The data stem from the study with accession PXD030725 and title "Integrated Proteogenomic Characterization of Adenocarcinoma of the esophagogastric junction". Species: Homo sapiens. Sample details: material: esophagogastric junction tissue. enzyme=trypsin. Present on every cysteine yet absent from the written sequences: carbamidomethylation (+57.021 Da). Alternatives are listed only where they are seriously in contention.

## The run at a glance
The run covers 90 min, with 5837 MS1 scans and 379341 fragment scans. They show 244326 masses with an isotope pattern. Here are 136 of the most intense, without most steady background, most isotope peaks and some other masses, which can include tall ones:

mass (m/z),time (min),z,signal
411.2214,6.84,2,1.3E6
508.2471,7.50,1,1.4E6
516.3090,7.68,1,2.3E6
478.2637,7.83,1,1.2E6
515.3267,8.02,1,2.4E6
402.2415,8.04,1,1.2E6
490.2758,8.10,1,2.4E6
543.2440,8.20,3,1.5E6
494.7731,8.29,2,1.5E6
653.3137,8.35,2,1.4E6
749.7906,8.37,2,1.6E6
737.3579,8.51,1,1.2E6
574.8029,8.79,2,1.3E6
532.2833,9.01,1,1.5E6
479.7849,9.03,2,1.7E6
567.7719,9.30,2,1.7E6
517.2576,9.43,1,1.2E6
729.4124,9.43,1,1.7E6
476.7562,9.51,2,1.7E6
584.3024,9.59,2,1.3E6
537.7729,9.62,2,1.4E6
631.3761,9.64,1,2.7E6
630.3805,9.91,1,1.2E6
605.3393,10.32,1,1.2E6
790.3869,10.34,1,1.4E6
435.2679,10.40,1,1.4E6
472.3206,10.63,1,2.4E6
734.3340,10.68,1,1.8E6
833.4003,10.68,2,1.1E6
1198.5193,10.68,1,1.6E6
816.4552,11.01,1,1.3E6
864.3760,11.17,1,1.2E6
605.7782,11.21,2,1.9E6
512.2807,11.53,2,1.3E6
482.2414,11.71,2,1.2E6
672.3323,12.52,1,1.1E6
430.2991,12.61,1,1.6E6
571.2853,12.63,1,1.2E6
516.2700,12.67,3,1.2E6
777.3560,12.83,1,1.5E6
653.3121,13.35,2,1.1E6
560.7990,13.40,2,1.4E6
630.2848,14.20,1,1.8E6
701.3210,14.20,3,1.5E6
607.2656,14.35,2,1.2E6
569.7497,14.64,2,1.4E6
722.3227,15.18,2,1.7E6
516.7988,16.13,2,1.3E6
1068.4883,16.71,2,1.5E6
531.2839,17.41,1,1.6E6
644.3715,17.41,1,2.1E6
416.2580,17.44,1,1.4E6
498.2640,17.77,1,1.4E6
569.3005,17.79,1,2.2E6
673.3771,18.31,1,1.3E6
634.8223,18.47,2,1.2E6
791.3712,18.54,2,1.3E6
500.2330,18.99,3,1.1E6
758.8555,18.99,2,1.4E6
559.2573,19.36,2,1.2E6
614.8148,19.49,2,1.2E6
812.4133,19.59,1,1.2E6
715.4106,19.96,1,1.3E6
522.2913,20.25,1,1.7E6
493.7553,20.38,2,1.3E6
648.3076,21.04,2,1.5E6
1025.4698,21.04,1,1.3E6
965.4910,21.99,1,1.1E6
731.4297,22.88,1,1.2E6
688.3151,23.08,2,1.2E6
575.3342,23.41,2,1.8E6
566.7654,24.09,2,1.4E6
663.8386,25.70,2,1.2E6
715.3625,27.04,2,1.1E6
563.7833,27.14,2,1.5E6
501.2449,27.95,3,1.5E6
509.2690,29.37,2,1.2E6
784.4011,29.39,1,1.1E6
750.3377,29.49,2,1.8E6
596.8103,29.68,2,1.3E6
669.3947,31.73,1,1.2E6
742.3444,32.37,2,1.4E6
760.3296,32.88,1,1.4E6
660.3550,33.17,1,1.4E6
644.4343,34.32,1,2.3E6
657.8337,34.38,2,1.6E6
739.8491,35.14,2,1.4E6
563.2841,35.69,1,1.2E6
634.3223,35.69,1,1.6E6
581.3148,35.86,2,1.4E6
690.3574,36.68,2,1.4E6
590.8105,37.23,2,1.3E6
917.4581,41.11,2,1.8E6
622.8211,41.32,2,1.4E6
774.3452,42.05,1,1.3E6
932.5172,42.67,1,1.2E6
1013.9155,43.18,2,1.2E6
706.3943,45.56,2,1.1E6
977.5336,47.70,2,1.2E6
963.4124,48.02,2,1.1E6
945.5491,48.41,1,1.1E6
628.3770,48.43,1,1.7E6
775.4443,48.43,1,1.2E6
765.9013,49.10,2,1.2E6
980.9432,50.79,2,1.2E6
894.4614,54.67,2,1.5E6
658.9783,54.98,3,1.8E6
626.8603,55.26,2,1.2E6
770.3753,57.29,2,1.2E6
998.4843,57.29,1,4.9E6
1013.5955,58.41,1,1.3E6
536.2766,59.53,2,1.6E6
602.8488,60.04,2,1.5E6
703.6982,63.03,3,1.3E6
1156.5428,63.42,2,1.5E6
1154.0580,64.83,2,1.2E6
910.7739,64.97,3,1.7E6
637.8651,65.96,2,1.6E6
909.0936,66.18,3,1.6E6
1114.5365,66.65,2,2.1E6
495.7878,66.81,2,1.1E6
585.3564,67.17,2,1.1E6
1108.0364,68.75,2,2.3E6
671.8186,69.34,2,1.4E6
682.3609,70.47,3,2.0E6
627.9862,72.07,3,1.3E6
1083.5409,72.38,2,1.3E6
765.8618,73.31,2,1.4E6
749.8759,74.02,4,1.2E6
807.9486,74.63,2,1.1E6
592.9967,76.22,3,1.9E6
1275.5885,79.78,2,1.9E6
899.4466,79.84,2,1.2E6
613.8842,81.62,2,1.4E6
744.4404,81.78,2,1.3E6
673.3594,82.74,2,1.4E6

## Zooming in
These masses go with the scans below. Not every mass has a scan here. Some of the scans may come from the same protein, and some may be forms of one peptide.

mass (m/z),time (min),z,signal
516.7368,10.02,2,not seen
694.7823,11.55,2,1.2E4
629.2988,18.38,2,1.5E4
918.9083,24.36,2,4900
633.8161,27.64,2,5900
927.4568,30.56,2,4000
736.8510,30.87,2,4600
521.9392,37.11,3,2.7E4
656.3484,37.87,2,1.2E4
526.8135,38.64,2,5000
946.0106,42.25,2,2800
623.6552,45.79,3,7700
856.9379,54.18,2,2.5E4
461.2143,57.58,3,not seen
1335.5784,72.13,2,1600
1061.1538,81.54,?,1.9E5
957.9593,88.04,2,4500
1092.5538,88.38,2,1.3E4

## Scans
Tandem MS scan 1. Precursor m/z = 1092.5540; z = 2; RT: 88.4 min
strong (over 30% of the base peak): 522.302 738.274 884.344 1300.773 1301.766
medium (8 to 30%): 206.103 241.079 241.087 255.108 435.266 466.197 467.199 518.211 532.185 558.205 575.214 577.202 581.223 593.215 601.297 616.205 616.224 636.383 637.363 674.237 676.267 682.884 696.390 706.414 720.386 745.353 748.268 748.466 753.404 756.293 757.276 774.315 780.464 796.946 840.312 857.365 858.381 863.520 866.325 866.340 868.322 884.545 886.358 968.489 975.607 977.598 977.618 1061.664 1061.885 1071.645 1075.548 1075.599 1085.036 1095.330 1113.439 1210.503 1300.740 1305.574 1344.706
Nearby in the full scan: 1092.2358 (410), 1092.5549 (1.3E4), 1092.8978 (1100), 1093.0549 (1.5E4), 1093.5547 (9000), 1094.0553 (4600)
Peaks accounted for:
| m/z | ion |
|---|---|
| 435.266 | y3 +FLR |
| 522.302 | y4 +S |
| 748.466 | y6 +IL |
| 975.607 | y8 +LN |
| 1300.773 | y11 +PEV |
| 593.215 | b6 |
| 756.293 | b7 +Y |
| 884.344 | b8 +Q |
| 706.414 | y12-17^2 |
| 575.214 | b6-18 |
| 738.274 | b7-18 |
| 866.340 | b8-18 |
| 1305.574 | b12-17 |
| 1301.766 | y11 iso1 |
Match: TMADSSYQPEVLNILSFLR
Match confidence: very likely

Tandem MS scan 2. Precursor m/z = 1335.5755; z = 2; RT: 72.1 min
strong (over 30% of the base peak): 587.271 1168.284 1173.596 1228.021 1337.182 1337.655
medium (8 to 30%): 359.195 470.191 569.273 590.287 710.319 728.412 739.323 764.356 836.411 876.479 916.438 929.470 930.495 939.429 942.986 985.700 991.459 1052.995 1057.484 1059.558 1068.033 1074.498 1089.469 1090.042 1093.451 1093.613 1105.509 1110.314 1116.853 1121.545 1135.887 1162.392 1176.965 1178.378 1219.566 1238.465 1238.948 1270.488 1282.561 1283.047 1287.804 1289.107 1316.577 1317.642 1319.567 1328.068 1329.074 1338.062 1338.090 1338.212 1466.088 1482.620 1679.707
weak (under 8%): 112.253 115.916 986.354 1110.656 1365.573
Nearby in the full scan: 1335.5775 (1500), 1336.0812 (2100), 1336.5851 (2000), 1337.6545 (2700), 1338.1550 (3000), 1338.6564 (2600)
Peaks accounted for:
| m/z | ion |
|---|---|
| 359.195 | y3 +SPR |
| 991.459 | y8 |
| 1105.509 | y9 +N |
| 1482.620 | y12 +MDM |
| 587.271 | b6 |
| 1074.498 | b11 |
| 1319.567 | b13 +NM |
| 1679.707 | b16 +DMN |
| 470.191 | b5-18 |
| 569.273 | b6-18 |
| 1057.484 | b11-17 |
Match: NSASQVASSLENMDMNPECFVSPR
Match confidence: very likely

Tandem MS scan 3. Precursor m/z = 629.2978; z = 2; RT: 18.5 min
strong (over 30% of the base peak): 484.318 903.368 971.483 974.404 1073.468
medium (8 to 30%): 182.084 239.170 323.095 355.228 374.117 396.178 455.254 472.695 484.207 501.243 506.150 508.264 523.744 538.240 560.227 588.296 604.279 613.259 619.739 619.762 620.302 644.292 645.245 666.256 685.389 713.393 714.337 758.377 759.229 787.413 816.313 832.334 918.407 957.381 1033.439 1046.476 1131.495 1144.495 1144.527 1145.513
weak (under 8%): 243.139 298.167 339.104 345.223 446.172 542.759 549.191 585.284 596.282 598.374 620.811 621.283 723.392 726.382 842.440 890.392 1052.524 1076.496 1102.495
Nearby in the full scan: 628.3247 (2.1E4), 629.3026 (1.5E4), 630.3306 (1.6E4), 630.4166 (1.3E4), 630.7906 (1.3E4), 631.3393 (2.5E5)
Peaks accounted for: none made
Match: not identified

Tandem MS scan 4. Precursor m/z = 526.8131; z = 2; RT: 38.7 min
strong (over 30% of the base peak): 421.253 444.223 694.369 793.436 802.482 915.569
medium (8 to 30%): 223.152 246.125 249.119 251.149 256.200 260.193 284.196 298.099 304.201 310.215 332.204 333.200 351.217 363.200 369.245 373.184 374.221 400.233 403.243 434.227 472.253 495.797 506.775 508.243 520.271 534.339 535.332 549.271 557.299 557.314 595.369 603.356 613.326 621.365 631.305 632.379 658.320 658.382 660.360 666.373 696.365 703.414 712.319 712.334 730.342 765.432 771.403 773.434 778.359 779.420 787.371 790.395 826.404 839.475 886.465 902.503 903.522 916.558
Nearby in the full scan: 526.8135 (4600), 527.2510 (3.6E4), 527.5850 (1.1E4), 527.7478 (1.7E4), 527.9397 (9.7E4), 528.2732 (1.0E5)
Peaks accounted for:
| m/z | ion |
|---|---|
| 260.193 | y2 +LK |
| 632.379 | y5 +LCV |
| 703.414 | y6 +A |
| 802.482 | y7 +V |
| 915.569 | y8 +I |
| 251.149 | b2 +HI |
| 421.253 | b4 +VA |
| 534.339 | b5 +L |
| 694.369 | b6 +C |
| 793.436 | b7 +V |
| 332.204 | b3-18 |
| 403.243 | b4-18 |
| 223.152 | a2 |
| 666.373 | a6 |
| 284.196 | int(IVA) |
| 444.223 | int(VALC) |
Match: HIVALCVLK
Match confidence: near certain

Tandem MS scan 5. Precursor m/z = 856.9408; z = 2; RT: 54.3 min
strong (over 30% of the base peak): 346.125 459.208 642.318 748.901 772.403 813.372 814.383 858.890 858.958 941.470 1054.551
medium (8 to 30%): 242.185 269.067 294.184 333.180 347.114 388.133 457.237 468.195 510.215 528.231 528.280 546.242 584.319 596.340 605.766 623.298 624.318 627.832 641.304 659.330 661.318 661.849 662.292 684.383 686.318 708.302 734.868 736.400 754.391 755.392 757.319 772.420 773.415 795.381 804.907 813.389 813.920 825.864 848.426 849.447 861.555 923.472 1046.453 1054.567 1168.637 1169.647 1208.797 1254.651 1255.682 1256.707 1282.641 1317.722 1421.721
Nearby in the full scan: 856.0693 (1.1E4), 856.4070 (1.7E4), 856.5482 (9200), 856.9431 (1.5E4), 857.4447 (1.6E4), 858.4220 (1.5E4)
Peaks accounted for:
| m/z | ion |
|---|---|
| 294.184 | y2 +FK |
| 457.237 | y3 +Y |
| 813.372 | y7 |
| 941.470 | y8 +K |
| 1054.551 | y9 +L |
| 584.319 | y10^2 +L |
| 1254.651 | y11 +S |
| 627.832 | y11^2 |
| 684.383 | y12^2 +L |
| 748.901 | y13^2 +E |
| 346.125 | b3 +SEE |
| 459.208 | b4 +L |
| 546.242 | b5 +S |
| 659.330 | b6 +L |
| 772.403 | b7 +L |
| 795.381 | y7-18 |
| 923.472 | y8-18 |
| 804.907 | y14-17^2 |
| 528.231 | b5-18 |
| 641.304 | b6-18 |
| 754.391 | b7-18 |
| 848.426 | precursor-17^2 |
| 242.185 | int(LK) |
Match: SEELSLLKPSGDYFK
Match confidence: near certain

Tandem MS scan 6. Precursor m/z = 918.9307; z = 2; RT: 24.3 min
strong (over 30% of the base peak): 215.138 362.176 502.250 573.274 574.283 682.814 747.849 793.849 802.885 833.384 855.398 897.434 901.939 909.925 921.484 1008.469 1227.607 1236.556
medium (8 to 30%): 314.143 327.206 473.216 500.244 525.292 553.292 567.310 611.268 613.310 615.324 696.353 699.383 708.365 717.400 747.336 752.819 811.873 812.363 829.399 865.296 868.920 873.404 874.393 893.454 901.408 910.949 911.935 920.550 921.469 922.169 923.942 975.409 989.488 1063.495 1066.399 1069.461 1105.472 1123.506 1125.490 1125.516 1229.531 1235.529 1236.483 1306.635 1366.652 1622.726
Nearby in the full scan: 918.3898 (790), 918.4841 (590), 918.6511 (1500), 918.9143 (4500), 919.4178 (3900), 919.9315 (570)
Peaks accounted for:
| m/z | ion |
|---|---|
| 500.244 | y4 |
| 1008.469 | y8 |
| 1123.506 | y9 +D |
| 682.814 | y11^2 +QL |
| 747.336 | y12^2 +E |
| 1622.726 | y13 +E |
| 811.873 | y13^2 |
| 215.138 | b2 +TI |
| 473.216 | b4 +EE |
| 829.399 | b7 +QLD |
| 1105.472 | y9-18 |
| 696.353 | b6-18 |
| 812.363 | b7-17 |
| 1069.461 | b9-18 |
| 909.925 | precursor-18^2 |
Match: TIEEQLDEEHLESHK
Match confidence: very likely

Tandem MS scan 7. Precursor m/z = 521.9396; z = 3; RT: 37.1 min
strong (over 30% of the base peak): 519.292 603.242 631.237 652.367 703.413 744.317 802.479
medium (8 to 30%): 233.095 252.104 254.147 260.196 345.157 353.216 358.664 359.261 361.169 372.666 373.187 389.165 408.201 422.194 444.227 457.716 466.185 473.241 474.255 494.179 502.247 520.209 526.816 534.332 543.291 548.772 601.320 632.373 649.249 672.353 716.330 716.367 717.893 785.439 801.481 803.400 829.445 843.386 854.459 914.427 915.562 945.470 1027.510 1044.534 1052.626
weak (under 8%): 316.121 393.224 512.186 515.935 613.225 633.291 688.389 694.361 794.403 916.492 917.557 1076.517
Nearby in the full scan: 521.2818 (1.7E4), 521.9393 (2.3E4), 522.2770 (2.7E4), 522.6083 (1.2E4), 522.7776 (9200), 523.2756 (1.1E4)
Against scan 4, this peptide measures about 511.19 Da heavier. The peaks in common include that scan's y2, y5, y6, y7 and y8.
Peaks accounted for:
| m/z | ion |
|---|---|
| 260.196 | y2 +LK |
| 359.261 | y3 +V |
| 519.292 | y4 +C |
| 632.373 | y5 +L |
| 703.413 | y6 +A |
| 802.479 | y7 +V |
| 915.562 | y8 +I |
| 1052.626 | y9 +H |
| 526.816 | y9^2 |
| 652.367 | y12^2 +GGH |
| 717.893 | y13^2 +M |
| 512.186 | b5 |
| 649.249 | b6 +H |
| 785.439 | y7-17 |
| 393.224 | y7-17^2 |
| 494.179 | b5-18 |
| 631.237 | b6-18 |
| 316.121 | b6-18^2 |
| 744.317 | b7-18 |
| 372.666 | b7-18^2 |
| 843.386 | b8-18 |
| 422.194 | b8-18^2 |
| 914.427 | b9-18 |
| 457.716 | b9-18^2 |
| 1027.510 | b10-18 |
| 233.095 | a2 |
| 515.935 | precursor-18^3 |
| 345.157 | int(ALC) |
| 373.187 | int(LCV) |
| 389.165 | int(GGHH) |
| 444.227 | int(VALC) |
Match: EMGGHHIVALCVLK
Match confidence: near certain

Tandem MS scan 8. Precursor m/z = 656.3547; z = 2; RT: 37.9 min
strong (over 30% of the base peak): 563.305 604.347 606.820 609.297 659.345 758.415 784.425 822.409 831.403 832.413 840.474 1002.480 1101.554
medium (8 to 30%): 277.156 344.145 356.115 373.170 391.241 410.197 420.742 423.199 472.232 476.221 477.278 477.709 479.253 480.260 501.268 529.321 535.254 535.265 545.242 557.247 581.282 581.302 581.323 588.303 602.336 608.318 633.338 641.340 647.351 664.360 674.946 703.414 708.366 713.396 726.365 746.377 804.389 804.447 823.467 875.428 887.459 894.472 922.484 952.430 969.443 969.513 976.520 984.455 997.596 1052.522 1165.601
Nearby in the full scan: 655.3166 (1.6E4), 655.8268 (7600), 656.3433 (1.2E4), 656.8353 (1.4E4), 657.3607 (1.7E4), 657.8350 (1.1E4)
Peaks accounted for:
| m/z | ion |
|---|---|
| 391.241 | y3 +MLK |
| 604.347 | y6 +GGV |
| 703.414 | y7 +V |
| 840.474 | y8 +H |
| 420.742 | y8^2 |
| 477.278 | y9^2 +L |
| 563.305 | y11^2 +GD |
| 606.820 | y12^2 +S |
| 472.232 | b5 |
| 609.297 | b6 +H |
| 708.366 | b7 +V |
| 822.409 | b9 +GG |
| 1052.522 | b11 +VM |
| 1165.601 | b12 +L |
| 804.389 | b9-18 |
| 581.302 | a6 |
| 647.351 | precursor-18^2 |
| 373.170 | int(SGDL) |
| 423.199 | int(GDLH) |
Match: VSGDLHVGGVMLK
Match confidence: near certain

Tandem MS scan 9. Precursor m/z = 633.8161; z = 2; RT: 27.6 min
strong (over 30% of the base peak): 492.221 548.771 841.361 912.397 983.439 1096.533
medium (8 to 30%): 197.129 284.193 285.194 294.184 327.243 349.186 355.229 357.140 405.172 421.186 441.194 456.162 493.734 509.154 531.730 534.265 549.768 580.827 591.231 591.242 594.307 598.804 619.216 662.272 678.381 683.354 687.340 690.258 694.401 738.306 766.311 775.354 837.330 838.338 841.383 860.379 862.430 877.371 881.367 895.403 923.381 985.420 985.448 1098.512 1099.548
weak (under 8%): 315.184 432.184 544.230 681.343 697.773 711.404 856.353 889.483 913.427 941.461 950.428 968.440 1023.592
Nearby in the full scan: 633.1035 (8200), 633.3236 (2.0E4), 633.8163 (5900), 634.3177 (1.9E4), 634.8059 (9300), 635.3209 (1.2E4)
Peaks accounted for:
| m/z | ion |
|---|---|
| 294.184 | y2 +FK |
| 594.307 | y4 +HY |
| 681.343 | y5 +S |
| 841.361 | y6 +C |
| 421.186 | y6^2 |
| 912.397 | y7 +A |
| 983.439 | y8 +A |
| 492.221 | y8^2 |
| 1096.533 | y9 +L |
| 548.771 | y9^2 |
| 284.193 | b3 +AVL |
| 355.229 | b4 +A |
| 456.162 | int(ACSH) |
Match: AVLAACSHYFK
Match confidence: near certain

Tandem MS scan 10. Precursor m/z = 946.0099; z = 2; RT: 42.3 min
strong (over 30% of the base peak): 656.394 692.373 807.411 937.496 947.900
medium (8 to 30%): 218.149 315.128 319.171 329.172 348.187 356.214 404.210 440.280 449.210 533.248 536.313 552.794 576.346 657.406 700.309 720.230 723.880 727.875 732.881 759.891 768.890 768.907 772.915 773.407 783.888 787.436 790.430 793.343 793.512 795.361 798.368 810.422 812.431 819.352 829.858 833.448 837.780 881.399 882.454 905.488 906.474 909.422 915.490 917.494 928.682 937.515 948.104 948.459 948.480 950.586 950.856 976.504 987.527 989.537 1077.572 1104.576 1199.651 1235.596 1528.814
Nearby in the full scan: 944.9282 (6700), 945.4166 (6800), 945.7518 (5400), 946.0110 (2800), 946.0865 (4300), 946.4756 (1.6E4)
Peaks accounted for:
| m/z | ion |
|---|---|
| 218.149 | y2 +AK |
| 656.394 | y6 |
| 787.436 | y7 +M |
| 915.490 | y8 +Q |
| 1199.651 | y11 +NVA |
| 732.881 | y13^2 +HQ |
| 356.214 | b3 +ILE |
| 692.373 | b6 +AHQ |
| 905.488 | b8 +NV |
| 976.504 | b9 +A |
| 1104.576 | b10 +Q |
| 552.794 | b10^2 |
| 1235.596 | b11 +M |
| 772.915 | b14^2 +PLV |
| 723.880 | y13-18^2 |
| 759.891 | y14-17^2 |
| 937.496 | precursor-17^2 |
Match: ILEAHQNVAQMPLVEAK
Match confidence: near certain

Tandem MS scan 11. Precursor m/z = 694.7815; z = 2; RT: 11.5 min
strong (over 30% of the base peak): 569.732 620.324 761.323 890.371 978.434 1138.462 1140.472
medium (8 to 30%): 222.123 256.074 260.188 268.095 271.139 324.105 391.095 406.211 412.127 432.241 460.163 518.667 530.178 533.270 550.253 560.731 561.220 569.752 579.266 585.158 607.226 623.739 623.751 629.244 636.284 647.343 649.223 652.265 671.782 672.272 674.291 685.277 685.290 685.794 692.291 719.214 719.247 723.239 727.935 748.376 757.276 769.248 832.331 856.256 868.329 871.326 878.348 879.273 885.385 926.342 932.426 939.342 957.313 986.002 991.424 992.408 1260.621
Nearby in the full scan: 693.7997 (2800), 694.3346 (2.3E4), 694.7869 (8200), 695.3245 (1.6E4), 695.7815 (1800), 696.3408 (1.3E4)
Peaks accounted for:
| m/z | ion |
|---|---|
| 432.241 | y4 |
| 620.324 | y6 +ST |
| 748.376 | y7 +Q |
| 978.434 | y9 +N[Deamidated]D |
| 1138.462 | y10 +C |
| 569.732 | y10^2 |
| 769.248 | b6 |
| 856.256 | b7 +S |
| 957.313 | b8 +T |
| 560.731 | y10-18^2 |
| 561.220 | y10-17^2 |
Match: SYCN[Deamidated]DQSTGDIK
Match confidence: toss-up

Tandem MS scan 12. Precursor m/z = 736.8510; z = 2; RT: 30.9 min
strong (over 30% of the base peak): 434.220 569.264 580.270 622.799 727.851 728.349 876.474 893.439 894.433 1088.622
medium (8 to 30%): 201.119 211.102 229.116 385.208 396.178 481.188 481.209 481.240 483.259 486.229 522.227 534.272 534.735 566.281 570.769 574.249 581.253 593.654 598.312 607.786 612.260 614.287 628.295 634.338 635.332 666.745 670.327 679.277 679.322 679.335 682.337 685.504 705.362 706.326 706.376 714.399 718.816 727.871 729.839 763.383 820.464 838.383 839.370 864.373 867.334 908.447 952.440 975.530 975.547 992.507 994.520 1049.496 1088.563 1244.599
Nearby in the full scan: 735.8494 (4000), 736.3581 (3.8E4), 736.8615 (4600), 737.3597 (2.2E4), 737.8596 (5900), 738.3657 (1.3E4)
Peaks accounted for:
| m/z | ion |
|---|---|
| 434.220 | y4 |
| 634.338 | y6 +IS |
| 893.439 | y8 +CV |
| 992.507 | y9 +V |
| 1244.599 | y11 +N[Deamidated]H |
| 622.799 | y11^2 |
| 679.335 | y12^2 +L |
| 229.116 | b2 +DL |
| 481.209 | b4 +N[Deamidated]H |
| 580.270 | b5 +V |
| 839.370 | b7 +CV |
| 952.440 | b8 +I |
| 614.287 | y11-17^2 |
| 670.327 | y12-18^2 |
| 727.851 | precursor-18^2 |
| 728.349 | precursor-17^2 |
Match: DLN[Deamidated]HVCVISETGK
Match confidence: near certain

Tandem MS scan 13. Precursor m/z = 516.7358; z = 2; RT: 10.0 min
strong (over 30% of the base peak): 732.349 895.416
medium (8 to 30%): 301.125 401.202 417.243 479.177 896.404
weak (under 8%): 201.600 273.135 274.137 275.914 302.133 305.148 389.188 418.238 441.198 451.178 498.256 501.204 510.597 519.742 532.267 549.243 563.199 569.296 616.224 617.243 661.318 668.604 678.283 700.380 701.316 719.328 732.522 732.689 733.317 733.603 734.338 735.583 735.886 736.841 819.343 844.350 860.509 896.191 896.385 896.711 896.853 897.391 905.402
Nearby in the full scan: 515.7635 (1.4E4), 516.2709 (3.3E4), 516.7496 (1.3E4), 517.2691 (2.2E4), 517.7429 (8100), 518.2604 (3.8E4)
Peaks accounted for:
| m/z | ion |
|---|---|
| 417.243 | y3 +LER |
| 532.267 | y4 +D |
| 661.318 | y5 +E |
| 732.349 | y6 +A |
| 895.416 | y7 +Y |
| 301.125 | b2 +HY |
| 501.204 | b4 +AE |
| 616.224 | b5 +D |
| 273.135 | a2 |
| 479.177 | int(YAED) |
Match: HYAEDLER
Match confidence: near certain

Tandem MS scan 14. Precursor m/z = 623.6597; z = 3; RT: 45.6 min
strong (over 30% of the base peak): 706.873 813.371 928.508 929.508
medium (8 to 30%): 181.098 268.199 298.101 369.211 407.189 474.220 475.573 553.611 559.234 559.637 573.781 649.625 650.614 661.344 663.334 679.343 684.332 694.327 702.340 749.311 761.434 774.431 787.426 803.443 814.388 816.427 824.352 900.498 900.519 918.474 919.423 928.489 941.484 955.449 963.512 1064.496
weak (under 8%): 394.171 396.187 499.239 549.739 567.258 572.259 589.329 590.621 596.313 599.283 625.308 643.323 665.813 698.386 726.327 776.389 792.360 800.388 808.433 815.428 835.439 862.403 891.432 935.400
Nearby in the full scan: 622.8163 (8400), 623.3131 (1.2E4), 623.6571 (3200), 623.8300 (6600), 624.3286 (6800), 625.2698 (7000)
Relative to scan 5, the neutral mass is about 156.09 Da heavier. Shared peaks include that scan's y7 and y8. Moved by the same mass: scan 5's b5 to 702.340 (b6 here), b6 to 815.428 (b7 here), b7 to 928.508 (b8 here).
Peaks accounted for:
| m/z | ion |
|---|---|
| 813.371 | y7 |
| 407.189 | y7^2 |
| 941.484 | y8 +K |
| 702.340 | b6 |
| 815.428 | b7 +L |
| 928.508 | b8 +L |
| 706.873 | b13^2 |
| 684.332 | b6-18 |
| 787.426 | a7 |
| 900.519 | a8 |
| 929.508 | b8 iso1 |
Match: RSEELSLLKPSGDYFK
Match confidence: very likely

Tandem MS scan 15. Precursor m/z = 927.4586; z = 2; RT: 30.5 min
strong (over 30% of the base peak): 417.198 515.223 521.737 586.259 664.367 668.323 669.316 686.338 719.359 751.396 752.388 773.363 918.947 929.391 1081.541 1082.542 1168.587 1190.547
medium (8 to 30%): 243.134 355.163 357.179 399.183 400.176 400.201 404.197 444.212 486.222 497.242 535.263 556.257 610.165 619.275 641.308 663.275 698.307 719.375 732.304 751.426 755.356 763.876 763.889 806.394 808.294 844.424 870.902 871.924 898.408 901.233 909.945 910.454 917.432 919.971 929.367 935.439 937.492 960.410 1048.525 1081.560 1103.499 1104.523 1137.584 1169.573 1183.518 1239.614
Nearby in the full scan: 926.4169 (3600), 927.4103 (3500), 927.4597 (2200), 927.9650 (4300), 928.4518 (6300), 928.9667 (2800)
Peaks accounted for:
| m/z | ion |
|---|---|
| 664.367 | y6 |
| 751.396 | y7 +S |
| 937.492 | y9 +SV |
| 1081.560 | y11 +GS |
| 1168.587 | y12 +S |
| 1239.614 | y13 +A |
| 719.359 | y15^2 +PT |
| 806.394 | y17^2 +SS |
| 870.902 | y18^2 +E |
| 243.134 | b2 +LE |
| 417.198 | b4 +SS |
| 686.338 | b7 +PTA |
| 773.363 | b8 +S |
| 917.432 | b10 +GS |
| 1190.547 | b13 +SVS |
| 399.183 | b4-18 |
| 668.323 | b7-18 |
| 755.356 | b8-18 |
| 918.947 | precursor-17^2 |
Match: LESSPTASGSSVSPGLYSK
Match confidence: near certain

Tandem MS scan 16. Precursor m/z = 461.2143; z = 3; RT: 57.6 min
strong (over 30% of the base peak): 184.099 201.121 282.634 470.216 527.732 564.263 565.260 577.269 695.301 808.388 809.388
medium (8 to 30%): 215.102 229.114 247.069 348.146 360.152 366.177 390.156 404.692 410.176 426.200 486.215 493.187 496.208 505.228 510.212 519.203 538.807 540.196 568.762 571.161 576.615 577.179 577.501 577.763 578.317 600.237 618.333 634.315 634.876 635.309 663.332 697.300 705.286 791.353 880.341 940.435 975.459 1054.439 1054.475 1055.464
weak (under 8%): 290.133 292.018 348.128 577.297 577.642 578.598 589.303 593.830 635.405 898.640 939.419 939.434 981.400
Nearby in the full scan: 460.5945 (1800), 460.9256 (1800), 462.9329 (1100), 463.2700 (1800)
Peaks accounted for:
| m/z | ion |
|---|---|
| 939.434 | y8 |
| 1054.475 | y9 +D |
| 229.114 | b2 +DL |
| 201.121 | a2 |
Match: DLVDDIFTVTED
Match confidence: long shot

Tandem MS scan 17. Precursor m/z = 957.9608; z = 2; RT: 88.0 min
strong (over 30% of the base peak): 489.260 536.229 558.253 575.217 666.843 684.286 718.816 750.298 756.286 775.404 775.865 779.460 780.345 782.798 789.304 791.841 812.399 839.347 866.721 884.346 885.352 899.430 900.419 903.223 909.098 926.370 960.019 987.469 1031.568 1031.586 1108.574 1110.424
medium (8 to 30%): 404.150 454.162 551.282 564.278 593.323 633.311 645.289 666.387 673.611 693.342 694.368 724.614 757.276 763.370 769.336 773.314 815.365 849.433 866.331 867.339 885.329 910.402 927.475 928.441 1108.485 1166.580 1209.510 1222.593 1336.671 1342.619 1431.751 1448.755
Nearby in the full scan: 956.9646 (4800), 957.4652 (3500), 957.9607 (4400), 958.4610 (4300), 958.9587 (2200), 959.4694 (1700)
Against scan 1, this peptide measures about 269.19 Da lighter. The peaks in common include scan 1's b7 and b8. Moved by the same mass: that scan's y11 to 1031.586 (y9 here).
Peaks accounted for:
| m/z | ion |
|---|---|
| 593.323 | y5 |
| 1031.586 | y9 |
| 756.286 | b7 |
| 884.346 | b8 +Q |
| 1110.424 | b10 +PE |
| 1209.510 | b11 +V |
| 575.217 | b6-18 |
| 866.331 | b8-18 |
| 867.339 | b8-18 iso1 |
| 885.352 | b8 iso1 |
Match: TMADSSYQPEVLNILSF
Match confidence: very likely

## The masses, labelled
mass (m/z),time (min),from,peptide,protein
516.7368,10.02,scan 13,HYAEDLER,HPRT1
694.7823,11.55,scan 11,SYCN[Deamidated]DQSTGDIK (uncertain),"HPRT1, if the peptide is right"
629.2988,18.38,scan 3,unknown,-
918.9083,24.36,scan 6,TIEEQLDEEHLESHK,PALM2AKAP2
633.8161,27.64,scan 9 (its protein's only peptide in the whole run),AVLAACSHYFK,ZBTB7B (rests on one peptide)
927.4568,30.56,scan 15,LESSPTASGSSVSPGLYSK,FERMT1
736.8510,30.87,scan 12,DLN[Deamidated]HVCVISETGK,HPRT1
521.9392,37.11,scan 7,EMGGHHIVALCVLK,HPRT1
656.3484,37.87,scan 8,VSGDLHVGGVMLK,FERMT1
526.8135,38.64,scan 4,HIVALCVLK,HPRT1
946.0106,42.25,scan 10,ILEAHQNVAQMPLVEAK,FERMT1
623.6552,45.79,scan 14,RSEELSLLKPSGDYFK,FERMT1
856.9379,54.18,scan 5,SEELSLLKPSGDYFK,FERMT1
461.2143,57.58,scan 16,DLVDDIFTVTED (only a guess),"SRR, if the peptide is right"
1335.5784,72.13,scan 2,NSASQVASSLENMDMNPECFVSPR,FERMT1
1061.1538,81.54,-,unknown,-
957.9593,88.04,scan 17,TMADSSYQPEVLNILSF,FERMT1
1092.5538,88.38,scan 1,TMADSSYQPEVLNILSFLR,FERMT1

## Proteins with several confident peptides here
- Scans 1, 2, 5, 8, 10, 14, 15 and 17: 8 peptides of Fermitin family homolog 1 (FERMT1, Q9BQL6). These scans cover residues 33-45, 132-147, 167-185, 476-494, 499-522 and 536-552 of its 677 residues.
- Scans 4, 7, 12 and 13: 4 peptides of Hypoxanthine-guanine phosphoribosyltransferase (HPRT1, P00492). These scans cover residues 27-34, 56-69 and 201-213 of its 218 residues. Scan 11 may belong here too.